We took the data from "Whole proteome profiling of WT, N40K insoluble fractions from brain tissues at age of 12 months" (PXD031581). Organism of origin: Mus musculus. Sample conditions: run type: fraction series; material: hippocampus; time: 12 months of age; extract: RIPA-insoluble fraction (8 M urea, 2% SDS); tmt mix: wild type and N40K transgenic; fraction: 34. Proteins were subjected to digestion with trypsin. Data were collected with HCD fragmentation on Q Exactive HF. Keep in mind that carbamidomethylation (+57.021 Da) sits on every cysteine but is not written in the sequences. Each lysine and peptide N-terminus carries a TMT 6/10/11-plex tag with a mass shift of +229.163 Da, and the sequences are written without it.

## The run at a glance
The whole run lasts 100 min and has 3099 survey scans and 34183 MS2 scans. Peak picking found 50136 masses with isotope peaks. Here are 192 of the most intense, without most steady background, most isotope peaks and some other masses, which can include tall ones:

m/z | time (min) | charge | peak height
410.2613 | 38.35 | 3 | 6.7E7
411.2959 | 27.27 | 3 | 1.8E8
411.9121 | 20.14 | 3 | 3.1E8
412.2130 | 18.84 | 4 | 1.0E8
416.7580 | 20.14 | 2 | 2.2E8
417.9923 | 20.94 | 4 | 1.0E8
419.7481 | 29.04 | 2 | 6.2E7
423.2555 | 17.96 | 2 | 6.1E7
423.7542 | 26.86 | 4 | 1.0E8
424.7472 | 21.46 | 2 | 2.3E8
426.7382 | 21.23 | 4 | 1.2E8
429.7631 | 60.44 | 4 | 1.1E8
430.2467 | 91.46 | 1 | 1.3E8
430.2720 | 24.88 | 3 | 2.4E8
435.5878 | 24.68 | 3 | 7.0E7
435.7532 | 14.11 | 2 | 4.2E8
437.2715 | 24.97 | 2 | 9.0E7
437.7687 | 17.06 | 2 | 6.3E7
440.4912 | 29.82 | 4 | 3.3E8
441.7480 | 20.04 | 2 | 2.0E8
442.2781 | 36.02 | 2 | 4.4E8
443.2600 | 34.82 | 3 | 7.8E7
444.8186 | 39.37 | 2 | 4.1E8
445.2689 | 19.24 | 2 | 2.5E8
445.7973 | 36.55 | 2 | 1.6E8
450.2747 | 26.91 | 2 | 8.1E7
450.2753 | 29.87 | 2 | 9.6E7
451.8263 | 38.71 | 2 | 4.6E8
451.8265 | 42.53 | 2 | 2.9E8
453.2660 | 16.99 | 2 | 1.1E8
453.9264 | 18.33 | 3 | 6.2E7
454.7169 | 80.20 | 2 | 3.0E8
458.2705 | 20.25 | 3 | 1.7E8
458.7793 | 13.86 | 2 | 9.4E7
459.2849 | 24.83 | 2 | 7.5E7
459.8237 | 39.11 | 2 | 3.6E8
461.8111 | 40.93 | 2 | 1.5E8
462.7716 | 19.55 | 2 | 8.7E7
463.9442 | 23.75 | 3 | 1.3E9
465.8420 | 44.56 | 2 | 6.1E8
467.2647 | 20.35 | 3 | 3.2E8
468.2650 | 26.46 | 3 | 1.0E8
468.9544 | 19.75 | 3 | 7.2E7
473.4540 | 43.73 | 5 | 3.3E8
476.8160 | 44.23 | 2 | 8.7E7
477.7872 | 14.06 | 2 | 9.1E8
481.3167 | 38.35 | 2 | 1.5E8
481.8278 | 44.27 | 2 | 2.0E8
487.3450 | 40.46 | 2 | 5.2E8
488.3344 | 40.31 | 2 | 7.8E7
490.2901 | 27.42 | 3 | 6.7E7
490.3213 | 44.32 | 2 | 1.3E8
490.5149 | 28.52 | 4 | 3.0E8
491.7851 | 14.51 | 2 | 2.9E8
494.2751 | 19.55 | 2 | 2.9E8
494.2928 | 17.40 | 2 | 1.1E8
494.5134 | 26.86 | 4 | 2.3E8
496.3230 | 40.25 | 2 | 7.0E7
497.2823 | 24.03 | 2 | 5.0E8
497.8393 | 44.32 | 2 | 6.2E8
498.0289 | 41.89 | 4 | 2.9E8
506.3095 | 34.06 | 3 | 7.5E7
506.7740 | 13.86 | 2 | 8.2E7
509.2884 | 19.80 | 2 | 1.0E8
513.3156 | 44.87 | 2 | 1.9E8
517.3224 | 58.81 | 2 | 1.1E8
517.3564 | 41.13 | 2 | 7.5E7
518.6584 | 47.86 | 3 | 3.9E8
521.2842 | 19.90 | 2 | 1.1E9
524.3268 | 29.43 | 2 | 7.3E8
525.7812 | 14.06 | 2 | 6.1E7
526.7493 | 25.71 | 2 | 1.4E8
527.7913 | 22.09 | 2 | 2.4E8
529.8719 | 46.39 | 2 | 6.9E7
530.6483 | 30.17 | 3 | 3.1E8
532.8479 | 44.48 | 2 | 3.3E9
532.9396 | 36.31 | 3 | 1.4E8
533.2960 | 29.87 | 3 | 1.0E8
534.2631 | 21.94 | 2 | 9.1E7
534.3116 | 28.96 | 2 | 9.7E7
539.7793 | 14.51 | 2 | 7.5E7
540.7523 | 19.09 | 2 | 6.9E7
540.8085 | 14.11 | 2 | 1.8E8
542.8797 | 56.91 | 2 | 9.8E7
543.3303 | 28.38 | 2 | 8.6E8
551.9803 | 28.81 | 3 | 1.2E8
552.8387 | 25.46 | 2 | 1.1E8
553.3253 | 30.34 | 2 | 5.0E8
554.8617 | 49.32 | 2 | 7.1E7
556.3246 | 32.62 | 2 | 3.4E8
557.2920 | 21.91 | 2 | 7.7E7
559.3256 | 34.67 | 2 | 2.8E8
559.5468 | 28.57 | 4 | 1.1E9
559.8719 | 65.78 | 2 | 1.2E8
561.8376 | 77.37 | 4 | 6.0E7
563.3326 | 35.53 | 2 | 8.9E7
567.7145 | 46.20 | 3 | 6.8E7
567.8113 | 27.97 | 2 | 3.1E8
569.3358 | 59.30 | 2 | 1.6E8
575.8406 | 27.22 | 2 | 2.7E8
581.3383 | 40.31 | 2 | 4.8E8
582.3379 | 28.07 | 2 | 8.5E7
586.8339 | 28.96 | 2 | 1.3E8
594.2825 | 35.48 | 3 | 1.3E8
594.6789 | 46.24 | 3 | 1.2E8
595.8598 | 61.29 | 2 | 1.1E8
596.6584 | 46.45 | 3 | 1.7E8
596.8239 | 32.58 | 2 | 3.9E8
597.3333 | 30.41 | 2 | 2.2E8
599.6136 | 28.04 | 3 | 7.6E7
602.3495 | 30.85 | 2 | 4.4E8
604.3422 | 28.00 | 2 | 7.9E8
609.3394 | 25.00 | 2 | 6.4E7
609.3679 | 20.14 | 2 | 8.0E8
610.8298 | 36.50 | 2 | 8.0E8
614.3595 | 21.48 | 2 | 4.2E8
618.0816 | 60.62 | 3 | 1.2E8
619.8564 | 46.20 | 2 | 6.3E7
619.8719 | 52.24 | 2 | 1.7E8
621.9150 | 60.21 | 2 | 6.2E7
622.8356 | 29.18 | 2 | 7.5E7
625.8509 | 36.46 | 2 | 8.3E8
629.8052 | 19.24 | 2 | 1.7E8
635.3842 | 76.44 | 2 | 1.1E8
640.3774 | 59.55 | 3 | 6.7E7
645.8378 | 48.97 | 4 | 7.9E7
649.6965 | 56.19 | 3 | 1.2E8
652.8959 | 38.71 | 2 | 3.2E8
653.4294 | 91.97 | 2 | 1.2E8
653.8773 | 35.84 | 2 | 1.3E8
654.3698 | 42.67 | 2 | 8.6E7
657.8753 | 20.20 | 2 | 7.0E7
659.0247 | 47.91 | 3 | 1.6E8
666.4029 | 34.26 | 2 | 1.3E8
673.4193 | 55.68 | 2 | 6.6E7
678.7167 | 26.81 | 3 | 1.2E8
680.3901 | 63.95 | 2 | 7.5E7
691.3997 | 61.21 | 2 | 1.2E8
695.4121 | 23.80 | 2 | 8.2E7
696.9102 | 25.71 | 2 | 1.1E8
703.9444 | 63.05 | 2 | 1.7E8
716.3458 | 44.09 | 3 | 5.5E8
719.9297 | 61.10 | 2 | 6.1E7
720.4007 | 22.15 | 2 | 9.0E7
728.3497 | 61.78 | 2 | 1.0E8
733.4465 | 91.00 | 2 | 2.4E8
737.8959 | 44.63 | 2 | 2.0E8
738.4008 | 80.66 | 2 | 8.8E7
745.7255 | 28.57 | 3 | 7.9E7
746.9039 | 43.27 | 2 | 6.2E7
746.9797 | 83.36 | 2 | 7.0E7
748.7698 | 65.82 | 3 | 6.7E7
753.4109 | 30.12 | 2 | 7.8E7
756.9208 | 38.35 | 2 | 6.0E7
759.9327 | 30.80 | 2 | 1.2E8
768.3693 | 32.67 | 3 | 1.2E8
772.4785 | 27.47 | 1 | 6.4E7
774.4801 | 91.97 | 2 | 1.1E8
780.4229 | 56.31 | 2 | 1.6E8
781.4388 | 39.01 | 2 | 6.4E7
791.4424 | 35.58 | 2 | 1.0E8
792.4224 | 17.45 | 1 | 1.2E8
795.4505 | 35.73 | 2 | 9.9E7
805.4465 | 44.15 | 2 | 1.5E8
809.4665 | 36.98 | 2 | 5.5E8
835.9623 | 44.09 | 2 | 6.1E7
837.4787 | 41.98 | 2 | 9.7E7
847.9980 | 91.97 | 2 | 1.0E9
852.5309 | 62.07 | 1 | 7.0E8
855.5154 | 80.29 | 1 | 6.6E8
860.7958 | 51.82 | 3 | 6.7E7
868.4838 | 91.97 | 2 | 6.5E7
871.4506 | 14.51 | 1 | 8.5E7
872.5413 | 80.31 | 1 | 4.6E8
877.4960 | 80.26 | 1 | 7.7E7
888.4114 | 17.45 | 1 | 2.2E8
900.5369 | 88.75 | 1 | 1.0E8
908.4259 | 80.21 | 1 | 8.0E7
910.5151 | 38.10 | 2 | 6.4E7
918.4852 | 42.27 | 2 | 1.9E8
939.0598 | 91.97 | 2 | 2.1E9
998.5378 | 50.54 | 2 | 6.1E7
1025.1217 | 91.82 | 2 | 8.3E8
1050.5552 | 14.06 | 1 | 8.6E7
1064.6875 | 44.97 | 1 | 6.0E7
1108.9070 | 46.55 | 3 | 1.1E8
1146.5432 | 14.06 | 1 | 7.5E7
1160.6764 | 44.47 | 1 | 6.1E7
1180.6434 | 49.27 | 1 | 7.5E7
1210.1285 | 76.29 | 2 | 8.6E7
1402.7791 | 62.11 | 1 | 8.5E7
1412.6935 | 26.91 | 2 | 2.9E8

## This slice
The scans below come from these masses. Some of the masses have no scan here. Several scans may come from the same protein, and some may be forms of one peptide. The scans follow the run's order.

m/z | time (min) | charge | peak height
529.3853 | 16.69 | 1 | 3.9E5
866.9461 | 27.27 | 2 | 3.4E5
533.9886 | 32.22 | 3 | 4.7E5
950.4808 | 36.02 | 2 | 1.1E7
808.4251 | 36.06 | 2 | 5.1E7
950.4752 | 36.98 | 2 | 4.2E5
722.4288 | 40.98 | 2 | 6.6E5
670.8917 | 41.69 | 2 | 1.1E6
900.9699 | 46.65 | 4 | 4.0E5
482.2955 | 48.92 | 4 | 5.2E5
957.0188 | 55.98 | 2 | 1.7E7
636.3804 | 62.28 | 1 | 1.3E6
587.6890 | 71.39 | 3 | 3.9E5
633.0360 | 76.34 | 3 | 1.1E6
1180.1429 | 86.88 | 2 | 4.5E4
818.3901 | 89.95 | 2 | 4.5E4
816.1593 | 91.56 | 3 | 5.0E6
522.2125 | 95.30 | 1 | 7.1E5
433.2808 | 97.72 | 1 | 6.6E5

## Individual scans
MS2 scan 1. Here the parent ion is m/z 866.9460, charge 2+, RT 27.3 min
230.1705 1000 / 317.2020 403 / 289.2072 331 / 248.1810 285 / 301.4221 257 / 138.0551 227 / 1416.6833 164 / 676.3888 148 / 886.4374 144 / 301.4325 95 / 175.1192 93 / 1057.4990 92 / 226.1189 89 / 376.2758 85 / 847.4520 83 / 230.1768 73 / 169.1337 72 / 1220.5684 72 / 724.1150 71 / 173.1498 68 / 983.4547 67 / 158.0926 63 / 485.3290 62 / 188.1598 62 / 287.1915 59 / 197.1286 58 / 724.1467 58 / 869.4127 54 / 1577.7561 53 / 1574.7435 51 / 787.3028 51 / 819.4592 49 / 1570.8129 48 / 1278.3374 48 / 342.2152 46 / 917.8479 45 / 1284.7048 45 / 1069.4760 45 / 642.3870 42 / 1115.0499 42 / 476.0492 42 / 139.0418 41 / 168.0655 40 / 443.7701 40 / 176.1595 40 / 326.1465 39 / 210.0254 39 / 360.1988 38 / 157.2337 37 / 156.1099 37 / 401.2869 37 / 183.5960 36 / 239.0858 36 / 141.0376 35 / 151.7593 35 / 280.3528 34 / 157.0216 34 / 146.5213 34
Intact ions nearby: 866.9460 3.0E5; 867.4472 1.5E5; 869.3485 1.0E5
Plausible peptides:
  SPVYGNPQETAQGR [highly likely]
Peak labels: 158.09 is y1-NH3; 175.12 is y1; 230.17 is cleaved tag; 289.21 is a1; 317.20 is b1; 360.20 is y3; 485.33 is a3; 676.39 is b4; 819.46 is a6; 847.45 is b6; 869.41 is y8-NH3; 886.44 is y8; 983.45 is y9-NH3; 1057.50 is y10; 1220.57 is y11; 1416.68 is y13

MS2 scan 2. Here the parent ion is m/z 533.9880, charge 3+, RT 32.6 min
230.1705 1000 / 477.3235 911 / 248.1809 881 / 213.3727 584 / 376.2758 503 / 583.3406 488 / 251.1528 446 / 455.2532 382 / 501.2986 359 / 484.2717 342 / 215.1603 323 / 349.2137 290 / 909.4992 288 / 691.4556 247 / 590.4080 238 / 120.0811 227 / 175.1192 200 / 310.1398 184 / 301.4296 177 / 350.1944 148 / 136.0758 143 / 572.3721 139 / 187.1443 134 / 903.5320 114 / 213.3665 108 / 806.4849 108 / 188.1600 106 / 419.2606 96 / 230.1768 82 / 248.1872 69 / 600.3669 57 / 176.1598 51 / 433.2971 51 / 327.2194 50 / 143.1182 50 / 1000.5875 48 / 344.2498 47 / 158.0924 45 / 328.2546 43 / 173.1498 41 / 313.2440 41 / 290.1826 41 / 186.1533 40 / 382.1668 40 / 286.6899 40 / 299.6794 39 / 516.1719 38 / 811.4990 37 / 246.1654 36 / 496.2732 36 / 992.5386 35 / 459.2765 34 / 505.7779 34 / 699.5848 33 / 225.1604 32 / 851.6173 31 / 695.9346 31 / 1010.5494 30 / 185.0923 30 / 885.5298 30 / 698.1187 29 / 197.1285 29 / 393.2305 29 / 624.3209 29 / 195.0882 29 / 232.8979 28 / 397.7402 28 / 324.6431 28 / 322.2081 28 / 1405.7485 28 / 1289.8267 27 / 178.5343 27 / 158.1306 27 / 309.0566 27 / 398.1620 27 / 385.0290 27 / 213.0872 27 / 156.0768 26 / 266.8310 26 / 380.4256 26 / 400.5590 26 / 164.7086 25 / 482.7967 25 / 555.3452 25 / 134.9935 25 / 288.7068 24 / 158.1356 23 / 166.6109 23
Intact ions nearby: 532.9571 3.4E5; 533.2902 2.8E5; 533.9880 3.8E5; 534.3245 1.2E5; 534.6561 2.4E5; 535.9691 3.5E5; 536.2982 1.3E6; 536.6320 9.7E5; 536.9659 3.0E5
Plausible peptides:
  RDVPPDTITK [almost certain]
Peak labels: 185.09 is int(PD-CO); 197.13 is int(VP); 213.09 is int(PD); 230.17 is cleaved tag; 251.15 is b2++; 310.14 is int(PPD); 349.21 is b4++; 376.28 is y1; 397.74 is b5++; 455.25 is b6++; 477.32 is y2; 484.27 is b2-NH3; 501.30 is b2; 505.78 is b7++; 572.37 is a3; 583.34 is b3-NH3; 590.41 is y3; 600.37 is b3; 691.46 is y4; 806.48 is y5; 885.53 is y6-H2O; 903.53 is y6; 909.50 is b6; 992.54 is b7-H2O; 1000.59 is y7; 1010.55 is b7

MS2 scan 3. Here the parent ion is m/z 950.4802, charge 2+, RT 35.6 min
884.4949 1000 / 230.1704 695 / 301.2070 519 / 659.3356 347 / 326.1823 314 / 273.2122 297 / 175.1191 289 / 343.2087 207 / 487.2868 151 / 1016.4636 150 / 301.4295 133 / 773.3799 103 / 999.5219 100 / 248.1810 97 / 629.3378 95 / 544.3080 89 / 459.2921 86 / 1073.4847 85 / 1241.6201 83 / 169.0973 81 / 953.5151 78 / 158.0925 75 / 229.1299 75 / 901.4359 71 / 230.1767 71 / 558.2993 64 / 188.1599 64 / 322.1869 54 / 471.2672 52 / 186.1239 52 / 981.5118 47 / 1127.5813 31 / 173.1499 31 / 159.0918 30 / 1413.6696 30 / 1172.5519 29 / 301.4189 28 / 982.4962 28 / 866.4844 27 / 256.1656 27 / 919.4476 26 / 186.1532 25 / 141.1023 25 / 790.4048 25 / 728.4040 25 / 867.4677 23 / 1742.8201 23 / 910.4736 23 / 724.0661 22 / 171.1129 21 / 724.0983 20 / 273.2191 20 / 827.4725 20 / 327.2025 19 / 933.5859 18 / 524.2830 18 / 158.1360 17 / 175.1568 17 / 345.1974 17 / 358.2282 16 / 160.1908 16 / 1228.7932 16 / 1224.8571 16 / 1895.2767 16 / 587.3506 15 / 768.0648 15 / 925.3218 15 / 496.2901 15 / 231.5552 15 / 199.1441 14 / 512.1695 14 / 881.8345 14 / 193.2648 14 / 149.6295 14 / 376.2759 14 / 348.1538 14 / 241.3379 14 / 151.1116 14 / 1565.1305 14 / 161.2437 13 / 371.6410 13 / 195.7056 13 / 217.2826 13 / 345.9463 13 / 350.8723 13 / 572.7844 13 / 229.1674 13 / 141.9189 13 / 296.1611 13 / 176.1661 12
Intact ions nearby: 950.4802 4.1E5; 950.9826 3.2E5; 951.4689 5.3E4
Plausible peptides:
  AWGN(deam)NQDGVVASQPAR [almost certain]
Peak labels: 141.10 is int(PA-CO); 158.09 is y1-NH3; 159.09 is imm W; 169.10 is int(PA); 171.11 is int(VA); 175.12 is y1; 199.14 is int(VV); 229.13 is y2-NH3; 230.17 is cleaved tag; 256.17 is int(GVV); 273.21 is a1; 301.21 is b1; 326.18 is y3-NH3; 327.20 is int(GVVA); 343.21 is y3; 459.29 is a2; 471.27 is y4; 487.29 is b2; 544.31 is b3; 558.30 is y5; 629.34 is y6; 659.34 is b4; 728.40 is y7; 773.38 is b5; 827.47 is y8; 866.48 is y9-H2O; 867.47 is y9-NH3; 884.49 is y9; 901.44 is b6; 981.51 is y10-H2O; 982.50 is y10-NH3; 999.52 is y10; 1016.46 is b7; 1073.48 is b8; 1127.58 is y11; 1172.55 is b9; 1241.62 is y12; 1413.67 is y14

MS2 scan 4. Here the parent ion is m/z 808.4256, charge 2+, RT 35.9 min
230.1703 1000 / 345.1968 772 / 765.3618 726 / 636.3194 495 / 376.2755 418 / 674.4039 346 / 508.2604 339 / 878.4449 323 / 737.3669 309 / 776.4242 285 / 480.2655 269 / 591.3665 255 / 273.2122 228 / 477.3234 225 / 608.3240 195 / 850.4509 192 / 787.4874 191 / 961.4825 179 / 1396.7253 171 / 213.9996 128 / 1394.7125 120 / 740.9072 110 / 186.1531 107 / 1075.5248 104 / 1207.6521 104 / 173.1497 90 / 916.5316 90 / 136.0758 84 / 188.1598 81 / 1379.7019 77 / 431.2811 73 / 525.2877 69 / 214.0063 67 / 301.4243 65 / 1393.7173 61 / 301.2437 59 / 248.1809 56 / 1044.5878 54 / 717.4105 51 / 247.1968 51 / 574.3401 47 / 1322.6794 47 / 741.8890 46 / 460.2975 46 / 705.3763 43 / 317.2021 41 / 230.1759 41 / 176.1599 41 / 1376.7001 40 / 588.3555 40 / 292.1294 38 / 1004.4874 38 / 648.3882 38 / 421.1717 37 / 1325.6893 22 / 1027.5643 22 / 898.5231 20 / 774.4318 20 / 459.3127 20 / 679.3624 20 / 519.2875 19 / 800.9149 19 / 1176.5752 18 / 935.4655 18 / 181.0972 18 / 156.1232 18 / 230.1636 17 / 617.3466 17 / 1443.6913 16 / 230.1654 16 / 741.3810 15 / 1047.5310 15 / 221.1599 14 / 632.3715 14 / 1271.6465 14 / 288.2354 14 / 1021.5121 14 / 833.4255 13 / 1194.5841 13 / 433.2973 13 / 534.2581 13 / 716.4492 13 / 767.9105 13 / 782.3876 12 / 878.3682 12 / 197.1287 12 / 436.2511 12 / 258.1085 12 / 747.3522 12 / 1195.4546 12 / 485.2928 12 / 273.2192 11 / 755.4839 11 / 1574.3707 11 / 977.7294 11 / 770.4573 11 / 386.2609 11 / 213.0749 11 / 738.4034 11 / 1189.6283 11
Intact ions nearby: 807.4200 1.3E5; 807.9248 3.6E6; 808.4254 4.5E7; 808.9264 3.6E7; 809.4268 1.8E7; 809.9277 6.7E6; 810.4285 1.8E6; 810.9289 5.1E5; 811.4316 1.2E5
Plausible peptides:
  DYQELM(ox)NTK [almost certain]
Peak labels: 136.08 is imm Y; 230.17 is cleaved tag; 258.11 is int(QE); 292.13 is int(YQ); 317.20 is a1; 345.20 is b1; 376.28 is y1; 421.17 is int(YQE); 459.31 is y2-H2O; 460.30 is y2-NH3; 477.32 is y2; 480.27 is a2; 508.26 is b2; 534.26 is int(YQEL); 574.34 is y3-NH3; 591.37 is y3; 608.32 is a3; 636.32 is b3; 674.40 is y4-CH4SO; 737.37 is a4; 738.40 is y4; 747.35 is b4-H2O; 765.36 is b4; 776.42 is precursor-CH4SO++; 787.49 is y5-CH4SO; 850.45 is a5; 878.44 is b5; 916.53 is y6-CH4SO; 961.48 is b6-CH4SO; 1044.59 is y7-CH4SO; 1075.52 is b7-CH4SO; 1176.58 is b8-CH4SO; 1207.65 is y8-CH4SO; 1271.65 is y8

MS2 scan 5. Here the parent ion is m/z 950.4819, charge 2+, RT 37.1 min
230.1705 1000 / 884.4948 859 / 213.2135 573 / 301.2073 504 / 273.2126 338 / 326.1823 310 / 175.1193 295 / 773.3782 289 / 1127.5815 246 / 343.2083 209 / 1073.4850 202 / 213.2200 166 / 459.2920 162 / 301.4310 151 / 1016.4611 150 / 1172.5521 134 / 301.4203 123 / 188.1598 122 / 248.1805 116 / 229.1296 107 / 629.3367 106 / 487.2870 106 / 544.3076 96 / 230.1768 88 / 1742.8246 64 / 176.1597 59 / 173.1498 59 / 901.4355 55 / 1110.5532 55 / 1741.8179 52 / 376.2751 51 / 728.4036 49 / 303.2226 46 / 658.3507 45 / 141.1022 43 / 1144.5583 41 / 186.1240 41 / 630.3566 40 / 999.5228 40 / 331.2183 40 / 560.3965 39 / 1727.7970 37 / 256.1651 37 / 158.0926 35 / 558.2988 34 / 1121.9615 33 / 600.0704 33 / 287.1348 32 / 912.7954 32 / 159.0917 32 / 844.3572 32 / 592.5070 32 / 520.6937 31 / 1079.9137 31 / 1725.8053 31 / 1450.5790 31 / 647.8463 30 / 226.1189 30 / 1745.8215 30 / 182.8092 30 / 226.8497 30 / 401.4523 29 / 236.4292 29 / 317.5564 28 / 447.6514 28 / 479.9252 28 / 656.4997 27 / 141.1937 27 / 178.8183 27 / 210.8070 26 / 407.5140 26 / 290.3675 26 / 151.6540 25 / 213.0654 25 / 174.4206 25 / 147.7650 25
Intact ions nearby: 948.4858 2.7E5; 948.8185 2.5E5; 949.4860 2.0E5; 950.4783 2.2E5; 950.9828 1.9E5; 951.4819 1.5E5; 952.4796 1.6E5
Same precursor as scan 3. A modification may sit on another residue here, which would move the fragments between the two sites. The peaks in common include scan 3's y1, y3, y5, y6, y7, y9, y10 and y11.
Plausible peptides:
  AWGNN(deam)QDGVVASQPAR [almost certain]
Peak labels: 158.09 is y1-NH3; 159.09 is imm W; 175.12 is y1; 226.12 is int(QP); 229.13 is y2-NH3; 230.17 is cleaved tag; 256.17 is int(GVV); 273.21 is a1; 287.13 is int(ASQ); 301.21 is b1; 326.18 is y3-NH3; 343.21 is y3; 459.29 is a2; 487.29 is b2; 544.31 is b3; 558.30 is y5; 629.34 is y6; 630.36 is a4; 658.35 is b4; 728.40 is y7; 773.38 is b5; 884.49 is y9; 901.44 is b6; 999.52 is y10; 1016.46 is b7; 1073.49 is b8; 1110.55 is y11-NH3; 1127.58 is y11; 1144.56 is a9; 1172.55 is b9

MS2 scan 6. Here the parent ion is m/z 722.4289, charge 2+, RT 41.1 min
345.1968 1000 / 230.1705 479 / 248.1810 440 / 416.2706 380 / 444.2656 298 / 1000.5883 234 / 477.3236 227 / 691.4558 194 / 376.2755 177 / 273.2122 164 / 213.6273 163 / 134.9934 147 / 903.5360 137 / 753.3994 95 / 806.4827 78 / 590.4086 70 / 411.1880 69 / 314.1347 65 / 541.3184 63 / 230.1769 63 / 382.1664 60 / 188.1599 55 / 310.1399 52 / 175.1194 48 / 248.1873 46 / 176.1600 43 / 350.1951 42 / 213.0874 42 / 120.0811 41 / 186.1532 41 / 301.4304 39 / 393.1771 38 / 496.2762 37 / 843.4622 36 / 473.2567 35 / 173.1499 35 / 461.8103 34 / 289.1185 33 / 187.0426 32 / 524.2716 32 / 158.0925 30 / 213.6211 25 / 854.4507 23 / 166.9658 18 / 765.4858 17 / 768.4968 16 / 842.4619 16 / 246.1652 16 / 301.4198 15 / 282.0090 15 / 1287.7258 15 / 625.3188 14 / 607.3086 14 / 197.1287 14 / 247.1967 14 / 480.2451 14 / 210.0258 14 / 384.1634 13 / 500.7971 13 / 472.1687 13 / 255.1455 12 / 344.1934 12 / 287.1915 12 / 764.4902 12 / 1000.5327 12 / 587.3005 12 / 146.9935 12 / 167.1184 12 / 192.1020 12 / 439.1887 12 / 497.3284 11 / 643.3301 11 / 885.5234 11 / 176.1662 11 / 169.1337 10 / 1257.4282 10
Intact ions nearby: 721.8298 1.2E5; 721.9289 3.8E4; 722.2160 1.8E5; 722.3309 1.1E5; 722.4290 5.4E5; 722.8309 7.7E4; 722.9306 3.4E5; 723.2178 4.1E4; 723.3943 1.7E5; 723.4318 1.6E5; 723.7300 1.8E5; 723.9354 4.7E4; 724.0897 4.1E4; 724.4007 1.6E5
Compared with scan 2, this peptide measures about 156.10 Da lighter. Shared peaks include scan 2's y1, y2, y3, y4, y5, y6 and y7. Shifted by that mass: that scan's b2 to 345.20 (b1 here), b3 to 444.27 (b2 here), b6 to 753.40 (b5 here), b7 to 854.45 (b6 here).
Plausible peptides:
  DVPPDTITK [almost certain]
Peak labels: 169.13 is int(VP-CO); 197.13 is int(VP); 213.09 is int(PD); 230.17 is cleaved tag; 310.14 is int(PPD); 314.13 is int(PDT); 345.20 is b1; 376.28 is y1; 411.19 is int(PPDT); 416.27 is a2; 444.27 is b2; 477.32 is y2; 500.80 is y7++; 524.27 is int(PPDTI); 541.32 is b3; 590.41 is y3; 625.32 is int(PPDTIT); 691.46 is y4; 753.40 is b5; 806.48 is y5; 854.45 is b6; 885.52 is y6-H2O; 903.54 is y6; 1000.59 is y7

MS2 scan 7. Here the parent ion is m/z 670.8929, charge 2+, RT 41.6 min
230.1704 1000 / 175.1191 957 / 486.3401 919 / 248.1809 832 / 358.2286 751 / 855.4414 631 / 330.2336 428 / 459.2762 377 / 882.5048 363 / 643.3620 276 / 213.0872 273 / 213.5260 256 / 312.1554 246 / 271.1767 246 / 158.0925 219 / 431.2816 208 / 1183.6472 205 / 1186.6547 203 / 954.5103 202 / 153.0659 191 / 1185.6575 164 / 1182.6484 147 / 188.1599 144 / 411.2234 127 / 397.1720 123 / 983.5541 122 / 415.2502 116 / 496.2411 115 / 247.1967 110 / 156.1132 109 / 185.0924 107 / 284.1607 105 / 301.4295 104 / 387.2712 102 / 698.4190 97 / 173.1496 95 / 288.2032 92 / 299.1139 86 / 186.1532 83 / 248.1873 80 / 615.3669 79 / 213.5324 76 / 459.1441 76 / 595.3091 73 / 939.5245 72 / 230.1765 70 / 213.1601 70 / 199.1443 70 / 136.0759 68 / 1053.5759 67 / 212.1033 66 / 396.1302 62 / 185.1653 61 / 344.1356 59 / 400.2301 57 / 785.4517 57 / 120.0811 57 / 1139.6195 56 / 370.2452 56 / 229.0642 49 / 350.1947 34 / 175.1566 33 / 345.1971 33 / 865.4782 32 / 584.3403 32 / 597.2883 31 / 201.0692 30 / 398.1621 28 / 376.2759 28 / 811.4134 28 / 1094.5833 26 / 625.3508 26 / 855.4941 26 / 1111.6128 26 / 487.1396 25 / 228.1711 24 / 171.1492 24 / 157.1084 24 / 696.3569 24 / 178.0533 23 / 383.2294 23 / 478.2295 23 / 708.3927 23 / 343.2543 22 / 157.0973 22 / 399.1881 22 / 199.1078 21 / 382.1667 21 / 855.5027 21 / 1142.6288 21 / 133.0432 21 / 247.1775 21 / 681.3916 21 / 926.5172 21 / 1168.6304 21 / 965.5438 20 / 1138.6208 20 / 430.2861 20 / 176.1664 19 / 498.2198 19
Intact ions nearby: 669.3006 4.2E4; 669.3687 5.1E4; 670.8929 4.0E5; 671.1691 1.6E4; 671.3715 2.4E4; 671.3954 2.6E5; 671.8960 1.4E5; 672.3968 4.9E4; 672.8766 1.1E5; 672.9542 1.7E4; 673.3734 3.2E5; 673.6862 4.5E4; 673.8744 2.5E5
Plausible peptides:
  QTPSPDVVLR [almost certain]
Peak labels: 157.10 is int(PS-CO); 157.11 is y1-H2O; 158.09 is y1-NH3; 171.15 is int(VV-CO); 175.12 is y1; 185.09 is int(PS); 185.17 is int(VL-CO); 199.11 is int(TP); 199.14 is int(VV); 213.09 is int(PD); 213.16 is int(VL); 230.17 is cleaved tag; 271.18 is y2-NH3; 288.20 is y2; 312.16 is int(PDV); 330.23 is a1; 358.23 is b1; 370.25 is y3-NH3; 387.27 is y3; 397.17 is int(PSPD); 399.19 is int(SPDV); 411.22 is int(PDVV); 431.28 is a2; 459.28 is b2; 486.34 is y4; 496.24 is int(PSPDV); 584.34 is y5-NH3; 595.31 is int(PSPDVV); 615.37 is a4; 625.35 is b4-H2O; 643.36 is b4; 681.39 is y6-NH3; 698.42 is y6; 785.45 is y7; 855.44 is b6; 865.48 is y8-NH3; 882.50 is y8; 926.52 is a7; 954.51 is b7; 965.54 is y9-H2O; 983.55 is y9; 1053.58 is b8

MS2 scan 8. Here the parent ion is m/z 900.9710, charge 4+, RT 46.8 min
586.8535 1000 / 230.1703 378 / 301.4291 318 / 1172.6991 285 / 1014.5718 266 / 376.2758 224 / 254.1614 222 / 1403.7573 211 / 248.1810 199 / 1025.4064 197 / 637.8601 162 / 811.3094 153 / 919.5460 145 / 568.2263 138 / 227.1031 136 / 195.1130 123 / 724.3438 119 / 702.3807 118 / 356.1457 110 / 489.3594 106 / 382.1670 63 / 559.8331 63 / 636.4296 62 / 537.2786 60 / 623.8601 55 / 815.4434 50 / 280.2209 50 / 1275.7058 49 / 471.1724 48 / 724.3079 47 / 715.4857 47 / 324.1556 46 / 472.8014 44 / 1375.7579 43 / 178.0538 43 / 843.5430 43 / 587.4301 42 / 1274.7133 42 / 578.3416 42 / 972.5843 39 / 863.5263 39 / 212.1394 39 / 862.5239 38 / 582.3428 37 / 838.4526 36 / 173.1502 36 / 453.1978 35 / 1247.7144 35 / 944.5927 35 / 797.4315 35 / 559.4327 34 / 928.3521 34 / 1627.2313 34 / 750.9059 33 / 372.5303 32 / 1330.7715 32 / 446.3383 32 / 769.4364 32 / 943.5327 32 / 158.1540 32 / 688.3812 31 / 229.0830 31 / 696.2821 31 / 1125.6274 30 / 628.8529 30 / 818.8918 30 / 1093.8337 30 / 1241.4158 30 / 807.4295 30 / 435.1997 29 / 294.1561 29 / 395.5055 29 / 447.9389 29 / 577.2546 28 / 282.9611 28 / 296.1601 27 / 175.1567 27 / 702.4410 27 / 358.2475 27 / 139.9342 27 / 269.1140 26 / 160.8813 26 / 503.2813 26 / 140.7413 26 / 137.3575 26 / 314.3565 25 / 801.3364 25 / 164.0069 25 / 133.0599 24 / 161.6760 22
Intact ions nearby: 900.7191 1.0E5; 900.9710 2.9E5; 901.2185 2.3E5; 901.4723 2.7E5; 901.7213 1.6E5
Plausible peptides:
  KQQESSQEPPEEDQDVDPRGPEFLK at M+1 [almost certain]
Peak labels: 230.17 is cleaved tag; 324.16 is int(EPP); 356.15 is int(PEE); 358.25 is b2++; 376.28 is y1; 453.20 is int(EPPE); 471.17 is int(PEED); 489.36 is y2; 537.28 is int(PRGPE); 559.43 is a1; 568.23 is int(PPEED); 578.34 is y8-NH3++; 586.85 is y8++; 587.43 is b1; 628.85 is b7-H2O++; 636.43 is y3; 637.86 is b7++; 696.28 is int(PPEEDQ); 702.38 is b8++; 715.49 is b2; 750.91 is b9++; 815.44 is y12++; 843.54 is b3; 862.52 is y5; 863.53 is y5 iso1; 919.55 is y6; 944.59 is a4; 972.58 is b4; 1172.70 is y8; 1274.71 is b7; 1275.71 is b7 iso1; 1375.76 is a8; 1403.76 is b8

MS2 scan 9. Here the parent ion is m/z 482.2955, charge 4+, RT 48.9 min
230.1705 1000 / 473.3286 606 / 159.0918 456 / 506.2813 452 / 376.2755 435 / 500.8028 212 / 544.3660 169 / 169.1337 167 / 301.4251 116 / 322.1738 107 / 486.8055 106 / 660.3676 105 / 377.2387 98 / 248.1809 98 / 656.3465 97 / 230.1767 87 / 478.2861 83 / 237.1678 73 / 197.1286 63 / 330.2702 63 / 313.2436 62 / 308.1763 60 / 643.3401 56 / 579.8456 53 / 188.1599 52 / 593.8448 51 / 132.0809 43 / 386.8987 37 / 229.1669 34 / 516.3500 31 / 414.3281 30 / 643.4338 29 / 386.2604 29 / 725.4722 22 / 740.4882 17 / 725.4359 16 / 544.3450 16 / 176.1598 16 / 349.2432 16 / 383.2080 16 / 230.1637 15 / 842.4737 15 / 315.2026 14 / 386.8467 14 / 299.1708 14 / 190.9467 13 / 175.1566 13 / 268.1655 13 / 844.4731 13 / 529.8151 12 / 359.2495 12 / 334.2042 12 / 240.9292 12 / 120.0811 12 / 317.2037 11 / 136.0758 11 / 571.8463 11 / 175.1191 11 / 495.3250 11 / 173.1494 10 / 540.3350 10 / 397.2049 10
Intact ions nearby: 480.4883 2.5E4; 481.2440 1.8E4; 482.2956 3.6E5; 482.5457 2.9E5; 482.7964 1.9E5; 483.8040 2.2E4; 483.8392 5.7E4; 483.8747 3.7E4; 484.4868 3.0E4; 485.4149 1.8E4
Plausible peptides:
  FEHKWPVAPK [almost certain]
Peak labels: 120.08 is imm F; 159.09 is imm W; 169.13 is int(PV-CO); 197.13 is int(PV); 230.17 is cleaved tag; 237.17 is y2++; 268.17 is int(PVA); 322.17 is b3++; 334.20 is b4+++; 349.24 is a1; 359.25 is y1-NH3; 376.28 is y1; 377.24 is b1; 383.21 is int(WPV); 473.33 is y2; 478.29 is a2; 495.33 is int(HK); 500.80 is b4++; 506.28 is b2; 516.35 is int(KW-CO); 544.35 is int(KW); 544.37 is y3; 593.84 is b5++; 643.34 is b3; 643.43 is y4; 740.49 is y5

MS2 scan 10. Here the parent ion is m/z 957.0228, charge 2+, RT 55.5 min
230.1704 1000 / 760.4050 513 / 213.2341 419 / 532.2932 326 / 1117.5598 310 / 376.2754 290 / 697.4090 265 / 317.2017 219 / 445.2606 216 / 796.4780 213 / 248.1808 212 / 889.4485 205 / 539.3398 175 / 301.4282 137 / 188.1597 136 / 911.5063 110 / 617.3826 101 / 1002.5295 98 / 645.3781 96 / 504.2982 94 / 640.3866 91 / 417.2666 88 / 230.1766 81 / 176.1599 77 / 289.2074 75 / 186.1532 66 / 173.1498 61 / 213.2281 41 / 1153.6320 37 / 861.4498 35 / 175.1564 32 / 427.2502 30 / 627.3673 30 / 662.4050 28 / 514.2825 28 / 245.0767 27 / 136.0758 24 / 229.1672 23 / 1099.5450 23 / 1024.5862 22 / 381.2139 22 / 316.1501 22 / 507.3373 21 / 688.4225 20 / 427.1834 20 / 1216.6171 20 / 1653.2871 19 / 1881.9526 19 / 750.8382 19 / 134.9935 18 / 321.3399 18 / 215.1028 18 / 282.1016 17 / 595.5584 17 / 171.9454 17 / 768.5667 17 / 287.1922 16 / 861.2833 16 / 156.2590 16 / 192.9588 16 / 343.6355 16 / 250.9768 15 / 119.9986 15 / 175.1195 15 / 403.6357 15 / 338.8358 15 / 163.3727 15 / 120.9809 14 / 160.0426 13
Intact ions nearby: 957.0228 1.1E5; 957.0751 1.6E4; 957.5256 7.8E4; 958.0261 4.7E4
Plausible peptides:
  SQSIDEIDVGTYK [almost certain]
Peak labels: 136.08 is imm Y; 215.10 is int(DV); 230.17 is cleaved tag; 245.08 is int(DE); 289.21 is a1; 316.15 is int(SID); 317.20 is b1; 376.28 is y1; 417.27 is a2; 427.25 is b2-H2O; 445.26 is b2; 504.30 is a3; 514.28 is b3-H2O; 532.29 is b3; 539.34 is y2; 617.38 is a4; 627.37 is b4-H2O; 640.39 is y3; 645.38 is b4; 697.41 is y4; 760.41 is b5; 796.48 is y5; 861.45 is a6; 889.45 is b6; 911.51 is y6; 1002.53 is b7; 1024.59 is y7; 1099.55 is b8-H2O; 1117.56 is b8; 1153.63 is y8; 1216.62 is b9

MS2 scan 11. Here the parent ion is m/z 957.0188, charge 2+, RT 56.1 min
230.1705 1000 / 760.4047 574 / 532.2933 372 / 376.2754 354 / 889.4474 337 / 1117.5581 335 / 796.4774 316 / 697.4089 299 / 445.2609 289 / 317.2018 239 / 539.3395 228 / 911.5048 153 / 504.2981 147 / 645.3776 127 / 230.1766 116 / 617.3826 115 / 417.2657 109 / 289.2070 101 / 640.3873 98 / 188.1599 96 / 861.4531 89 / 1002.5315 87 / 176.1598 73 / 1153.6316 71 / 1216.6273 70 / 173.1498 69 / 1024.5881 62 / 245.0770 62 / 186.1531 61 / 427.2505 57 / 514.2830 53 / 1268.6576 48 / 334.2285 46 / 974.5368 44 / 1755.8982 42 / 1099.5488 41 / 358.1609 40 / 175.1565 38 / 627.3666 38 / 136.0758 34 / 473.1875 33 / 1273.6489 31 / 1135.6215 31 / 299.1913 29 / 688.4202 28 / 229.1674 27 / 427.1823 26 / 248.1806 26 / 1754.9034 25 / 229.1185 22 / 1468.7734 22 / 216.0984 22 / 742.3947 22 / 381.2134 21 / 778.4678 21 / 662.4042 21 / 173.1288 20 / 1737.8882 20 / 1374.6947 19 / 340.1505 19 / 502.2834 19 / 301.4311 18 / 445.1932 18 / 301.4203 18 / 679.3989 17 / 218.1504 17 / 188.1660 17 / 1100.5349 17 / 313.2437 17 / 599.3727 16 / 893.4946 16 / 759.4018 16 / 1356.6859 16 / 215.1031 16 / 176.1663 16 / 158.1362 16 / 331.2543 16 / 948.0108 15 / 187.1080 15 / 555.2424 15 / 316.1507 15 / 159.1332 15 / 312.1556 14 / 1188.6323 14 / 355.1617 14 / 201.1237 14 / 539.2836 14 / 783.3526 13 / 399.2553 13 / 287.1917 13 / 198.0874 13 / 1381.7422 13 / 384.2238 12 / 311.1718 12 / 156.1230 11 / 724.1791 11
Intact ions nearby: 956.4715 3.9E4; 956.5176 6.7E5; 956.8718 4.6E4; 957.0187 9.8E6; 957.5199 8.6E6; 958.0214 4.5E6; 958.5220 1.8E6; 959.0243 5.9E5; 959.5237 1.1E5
Same precursor as scan 10. Recurring here: scan 10's y1, y2, y3, y4, y5, y6, y7 and y8.
Plausible peptides:
  SQSIDEIDVGTYK [almost certain]
Peak labels: 136.08 is imm Y; 173.13 is int(SI-CO); 187.11 is int(DV-CO); 198.09 is int(QS-H2O); 201.12 is int(SI); 215.10 is int(DV); 216.10 is int(QS); 229.12 is int(ID); 230.17 is cleaved tag; 245.08 is int(DE); 289.21 is a1; 316.15 is int(SID); 317.20 is b1; 340.15 is int(IDE-H2O); 358.16 is int(IDE); 376.28 is y1; 417.27 is a2; 427.25 is b2-H2O; 445.19 is int(SIDE); 445.26 is b2; 473.19 is int(DEID); 504.30 is a3; 514.28 is b3-H2O; 532.29 is b3; 539.34 is y2; 617.38 is a4; 627.37 is b4-H2O; 640.39 is y3; 645.38 is b4; 679.40 is y4-H2O; 697.41 is y4; 742.39 is b5-H2O; 760.40 is b5; 778.47 is y5-H2O; 796.48 is y5; 861.45 is a6; 889.45 is b6; 893.49 is y6-H2O; 911.50 is y6; 948.01 is precursor-H2O++; 974.54 is a7; 1002.53 is b7; 1024.59 is y7; 1099.55 is b8-H2O; 1100.53 is b8-NH3; 1117.56 is b8; 1135.62 is y8-H2O; 1153.63 is y8; 1188.63 is a9; 1216.63 is b9; 1268.66 is y9; 1273.65 is b10; 1356.69 is b11-H2O; 1374.69 is b11; 1381.74 is y10; 1468.77 is y11

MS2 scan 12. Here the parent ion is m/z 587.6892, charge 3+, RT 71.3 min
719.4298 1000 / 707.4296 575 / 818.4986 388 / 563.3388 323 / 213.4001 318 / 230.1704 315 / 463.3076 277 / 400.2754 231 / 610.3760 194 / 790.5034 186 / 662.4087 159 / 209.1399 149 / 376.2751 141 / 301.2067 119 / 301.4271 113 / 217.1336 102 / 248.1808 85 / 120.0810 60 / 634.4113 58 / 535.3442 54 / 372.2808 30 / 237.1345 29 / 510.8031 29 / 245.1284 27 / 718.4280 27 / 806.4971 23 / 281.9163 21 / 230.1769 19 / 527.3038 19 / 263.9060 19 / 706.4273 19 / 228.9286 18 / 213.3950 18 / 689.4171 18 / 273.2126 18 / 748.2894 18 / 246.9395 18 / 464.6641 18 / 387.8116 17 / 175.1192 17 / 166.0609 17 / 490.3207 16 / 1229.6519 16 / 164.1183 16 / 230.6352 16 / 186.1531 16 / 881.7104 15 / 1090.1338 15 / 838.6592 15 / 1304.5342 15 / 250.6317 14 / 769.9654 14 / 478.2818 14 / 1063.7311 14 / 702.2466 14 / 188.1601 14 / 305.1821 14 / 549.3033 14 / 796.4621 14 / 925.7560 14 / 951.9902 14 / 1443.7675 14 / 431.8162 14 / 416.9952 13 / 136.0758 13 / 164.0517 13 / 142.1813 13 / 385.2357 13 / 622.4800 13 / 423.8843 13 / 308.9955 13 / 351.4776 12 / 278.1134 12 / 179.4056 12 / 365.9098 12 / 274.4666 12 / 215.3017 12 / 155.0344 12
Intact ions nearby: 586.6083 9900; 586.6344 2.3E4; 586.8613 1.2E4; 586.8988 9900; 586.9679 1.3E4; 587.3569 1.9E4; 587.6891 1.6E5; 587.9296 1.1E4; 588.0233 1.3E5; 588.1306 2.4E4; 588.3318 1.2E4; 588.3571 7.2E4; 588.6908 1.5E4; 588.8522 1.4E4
Plausible peptides:
  AVYVGVHVPFSK [almost certain]
Peak labels: 120.08 is imm F; 136.08 is imm Y; 209.14 is int(VH-CO); 217.13 is int(PF-CO); 230.17 is cleaved tag; 237.13 is int(VH); 245.13 is int(PF); 273.21 is a1; 301.21 is b1; 372.28 is a2; 376.28 is y1; 400.28 is b2; 463.31 is y2; 478.28 is b7++; 535.34 is a3; 563.34 is b3; 610.38 is y3; 634.41 is a4; 662.41 is b4; 689.42 is y4-H2O; 707.43 is y4; 719.43 is b5; 790.50 is a6; 806.50 is y5; 818.50 is b6

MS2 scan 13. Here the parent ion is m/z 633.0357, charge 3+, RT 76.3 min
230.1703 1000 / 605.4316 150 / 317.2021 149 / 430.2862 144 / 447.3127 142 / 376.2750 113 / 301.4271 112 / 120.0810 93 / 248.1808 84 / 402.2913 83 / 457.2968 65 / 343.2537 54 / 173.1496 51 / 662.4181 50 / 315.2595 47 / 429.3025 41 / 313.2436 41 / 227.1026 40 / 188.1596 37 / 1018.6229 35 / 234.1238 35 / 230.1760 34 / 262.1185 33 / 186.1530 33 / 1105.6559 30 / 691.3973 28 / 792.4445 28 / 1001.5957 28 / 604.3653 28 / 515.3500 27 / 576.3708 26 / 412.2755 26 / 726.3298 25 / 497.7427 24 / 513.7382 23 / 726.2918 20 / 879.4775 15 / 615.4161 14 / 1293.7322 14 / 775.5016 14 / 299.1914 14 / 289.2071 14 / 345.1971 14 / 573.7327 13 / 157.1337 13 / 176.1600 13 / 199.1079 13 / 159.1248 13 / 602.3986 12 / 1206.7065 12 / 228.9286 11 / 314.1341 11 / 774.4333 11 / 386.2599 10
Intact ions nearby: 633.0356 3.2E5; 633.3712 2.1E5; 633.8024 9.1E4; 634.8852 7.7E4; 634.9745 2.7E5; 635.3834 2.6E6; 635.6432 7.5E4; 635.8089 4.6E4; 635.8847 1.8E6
Plausible peptides:
  LNFSTSPEIFRK [almost certain]
Peak labels: 120.08 is imm F; 230.17 is cleaved tag; 314.13 is int(SPE); 315.26 is a1; 343.25 is b1; 376.28 is y1; 429.30 is a2; 457.30 is b2; 515.35 is y2-NH3; 576.37 is a3; 604.37 is b3; 662.42 is y3-NH3; 691.40 is b4; 774.43 is b5-H2O; 775.50 is y4-NH3; 792.44 is b5; 879.48 is b6; 1001.60 is y6-NH3; 1018.62 is y6; 1105.66 is y7; 1206.71 is y8; 1293.73 is y9

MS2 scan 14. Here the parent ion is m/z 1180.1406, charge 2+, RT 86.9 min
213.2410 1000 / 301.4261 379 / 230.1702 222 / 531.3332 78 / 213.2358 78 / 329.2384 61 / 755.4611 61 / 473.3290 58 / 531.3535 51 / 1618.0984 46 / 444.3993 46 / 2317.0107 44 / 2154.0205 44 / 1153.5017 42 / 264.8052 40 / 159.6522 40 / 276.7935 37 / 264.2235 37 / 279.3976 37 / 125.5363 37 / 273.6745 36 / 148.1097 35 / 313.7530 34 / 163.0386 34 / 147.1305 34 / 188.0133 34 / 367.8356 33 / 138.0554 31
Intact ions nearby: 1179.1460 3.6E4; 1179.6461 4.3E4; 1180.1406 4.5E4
Plausible peptides:
  VTTWYQYGFVQPQGPK at M+2 [more likely than not]
Peak labels: 230.17 is cleaved tag; 329.24 is b1; 473.33 is y2; 531.33 is b3; 755.46 is y5

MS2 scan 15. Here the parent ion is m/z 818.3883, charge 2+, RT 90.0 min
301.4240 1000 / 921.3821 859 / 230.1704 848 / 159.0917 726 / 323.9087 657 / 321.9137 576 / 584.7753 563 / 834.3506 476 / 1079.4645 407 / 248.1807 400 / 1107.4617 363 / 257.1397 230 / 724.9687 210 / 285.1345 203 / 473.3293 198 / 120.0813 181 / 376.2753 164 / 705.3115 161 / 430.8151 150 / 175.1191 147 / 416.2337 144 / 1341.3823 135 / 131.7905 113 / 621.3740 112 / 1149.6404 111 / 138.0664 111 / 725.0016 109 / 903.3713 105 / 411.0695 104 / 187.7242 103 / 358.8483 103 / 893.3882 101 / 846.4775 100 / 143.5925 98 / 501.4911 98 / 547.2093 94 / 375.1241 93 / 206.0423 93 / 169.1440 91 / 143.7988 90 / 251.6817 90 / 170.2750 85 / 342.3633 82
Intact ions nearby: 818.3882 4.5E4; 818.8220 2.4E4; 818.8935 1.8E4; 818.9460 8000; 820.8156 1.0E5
Plausible peptides:
  GECEESWIHFI [highly likely]
Peak labels: 120.08 is imm F; 159.09 is imm W; 230.17 is cleaved tag; 416.23 is b2; 705.31 is b4; 834.35 is b5; 893.39 is a6; 903.37 is b6-H2O; 921.38 is b6; 1079.46 is a7; 1107.46 is b7

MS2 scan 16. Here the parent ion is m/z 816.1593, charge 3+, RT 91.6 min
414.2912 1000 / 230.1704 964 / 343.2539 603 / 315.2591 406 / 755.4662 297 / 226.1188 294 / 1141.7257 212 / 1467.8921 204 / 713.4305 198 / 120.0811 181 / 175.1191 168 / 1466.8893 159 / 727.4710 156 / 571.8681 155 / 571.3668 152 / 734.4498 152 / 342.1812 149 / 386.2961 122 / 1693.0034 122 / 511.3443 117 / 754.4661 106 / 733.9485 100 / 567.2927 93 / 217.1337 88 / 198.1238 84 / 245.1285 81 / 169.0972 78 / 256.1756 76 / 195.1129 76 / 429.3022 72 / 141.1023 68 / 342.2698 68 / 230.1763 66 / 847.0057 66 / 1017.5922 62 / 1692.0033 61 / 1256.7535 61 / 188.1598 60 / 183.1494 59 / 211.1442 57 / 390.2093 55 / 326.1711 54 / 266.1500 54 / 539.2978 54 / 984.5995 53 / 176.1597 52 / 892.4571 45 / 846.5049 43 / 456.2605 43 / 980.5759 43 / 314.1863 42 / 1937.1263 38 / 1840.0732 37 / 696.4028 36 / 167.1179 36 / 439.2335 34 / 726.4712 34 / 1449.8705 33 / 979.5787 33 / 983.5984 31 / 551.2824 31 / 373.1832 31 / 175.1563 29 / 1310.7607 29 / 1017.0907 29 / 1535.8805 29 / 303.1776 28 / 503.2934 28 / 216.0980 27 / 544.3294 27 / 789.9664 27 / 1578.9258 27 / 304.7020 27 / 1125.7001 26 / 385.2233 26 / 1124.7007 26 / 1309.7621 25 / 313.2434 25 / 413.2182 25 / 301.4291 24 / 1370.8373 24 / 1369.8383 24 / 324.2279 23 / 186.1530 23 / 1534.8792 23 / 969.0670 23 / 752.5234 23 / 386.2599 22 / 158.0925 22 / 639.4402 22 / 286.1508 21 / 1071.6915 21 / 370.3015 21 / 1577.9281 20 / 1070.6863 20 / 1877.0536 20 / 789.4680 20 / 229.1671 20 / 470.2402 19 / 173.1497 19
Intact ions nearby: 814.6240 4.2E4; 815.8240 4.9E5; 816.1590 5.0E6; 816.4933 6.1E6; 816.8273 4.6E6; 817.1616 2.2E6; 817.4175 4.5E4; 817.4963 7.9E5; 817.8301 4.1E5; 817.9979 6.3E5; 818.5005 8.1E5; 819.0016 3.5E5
Plausible peptides:
  IAPPFPQPLDAKPLLSQR [almost certain]
Peak labels: 120.08 is imm F; 141.10 is int(AP-CO); 158.09 is y1-NH3; 167.12 is int(PP-CO); 169.10 is int(AP); 175.12 is y1; 183.15 is int(PL-CO); 195.11 is int(PP); 198.12 is int(PQ-CO); 211.14 is int(PL); 216.10 is int(SQ); 217.13 is int(PF-CO); 226.12 is int(PQ); 230.17 is cleaved tag; 245.13 is int(PF); 266.15 is int(APP); 286.15 is y2-NH3; 303.18 is y2; 315.26 is a1; 324.23 is int(PLL); 326.17 is int(PLD); 342.18 is int(PPF); 343.25 is b1; 373.18 is y3-NH3; 386.30 is a2; 390.21 is y3; 413.22 is int(APPF); 414.29 is b2; 429.30 is int(AK); 439.23 is int(PPFP); 470.24 is int(PFPQ); 503.29 is y4; 511.34 is b3; 544.33 is int(DAK); 551.28 is int(PQPLD); 567.29 is int(PPFPQ); 571.37 is y8++; 571.87 is y8++ iso1; 639.44 is int(AKPL); 696.40 is y6-NH3; 713.43 is y6; 727.47 is a5; 733.95 is y11++; 734.45 is y11++ iso1; 754.47 is int(PLDAK); 755.47 is b5; 789.47 is y12-NH3++; 789.97 is y12-NH3++ iso1; 846.50 is y13++; 847.01 is y13++ iso1; 980.58 is b7; 1017.09 is y16++; 1017.59 is y16++ iso1; 1070.69 is y7; 1071.69 is y7 iso1; 1124.70 is y8-NH3; 1125.70 is y8-NH3 iso1; 1141.73 is y8; 1256.75 is y9; 1369.84 is y10; 1370.84 is y10 iso1; 1449.87 is y11-NH3; 1466.89 is y11; 1467.89 is y11 iso1; 1577.93 is y12-NH3; 1578.93 is y12-NH3 iso1; 1692.00 is y13; 1693.00 is y13 iso1

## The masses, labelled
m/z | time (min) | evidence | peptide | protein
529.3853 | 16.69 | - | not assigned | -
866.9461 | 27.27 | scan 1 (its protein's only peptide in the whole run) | SPVYGNPQETAQGR | Snx25 (rests on one peptide)
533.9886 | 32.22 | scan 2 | RDVPPDTITK | Lrrc7
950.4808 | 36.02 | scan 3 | AWGN(deam)NQDGVVASQPAR | Snap25
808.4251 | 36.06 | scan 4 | DYQELM(ox)NTK | KRT1 of Homo sapiens (or a close relative), a contaminant
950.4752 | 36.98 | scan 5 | AWGNN(deam)QDGVVASQPAR | Snap25
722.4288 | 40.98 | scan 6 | DVPPDTITK | Lrrc7
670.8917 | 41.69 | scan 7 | QTPSPDVVLR | Limch1
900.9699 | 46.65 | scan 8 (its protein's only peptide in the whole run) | KQQESSQEPPEEDQDVDPRGPEFLK at M+1 | Flywch1 (rests on one peptide)
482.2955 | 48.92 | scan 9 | FEHKWPVAPK | Lrrc7
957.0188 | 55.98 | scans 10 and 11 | SQSIDEIDVGTYK | Lrrc7
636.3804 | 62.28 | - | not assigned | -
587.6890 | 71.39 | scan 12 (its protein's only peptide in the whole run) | AVYVGVHVPFSK | Slc4a7 (rests on one peptide)
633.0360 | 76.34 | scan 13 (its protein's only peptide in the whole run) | LNFSTSPEIFRK | Larp6 (rests on one peptide)
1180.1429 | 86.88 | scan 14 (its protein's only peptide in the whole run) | VTTWYQYGFVQPQGPK at M+2 (uncertain) | Pomgnt2, if the peptide is right (rests on one peptide)
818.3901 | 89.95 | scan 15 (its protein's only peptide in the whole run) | GECEESWIHFI | Ppp1r3d (rests on one peptide)
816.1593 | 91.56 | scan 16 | IAPPFPQPLDAKPLLSQR | Lrrc7
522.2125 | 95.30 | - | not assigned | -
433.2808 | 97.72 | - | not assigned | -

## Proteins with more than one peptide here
- Scans 2, 6, 9, 10, 11 and 16: 5 peptides of Leucine-rich repeat-containing protein 7 (Lrrc7, Q80TE7). These scans cover residues 613-622, 726-743, 947-959 and 1315-1324 of its 1490 residues.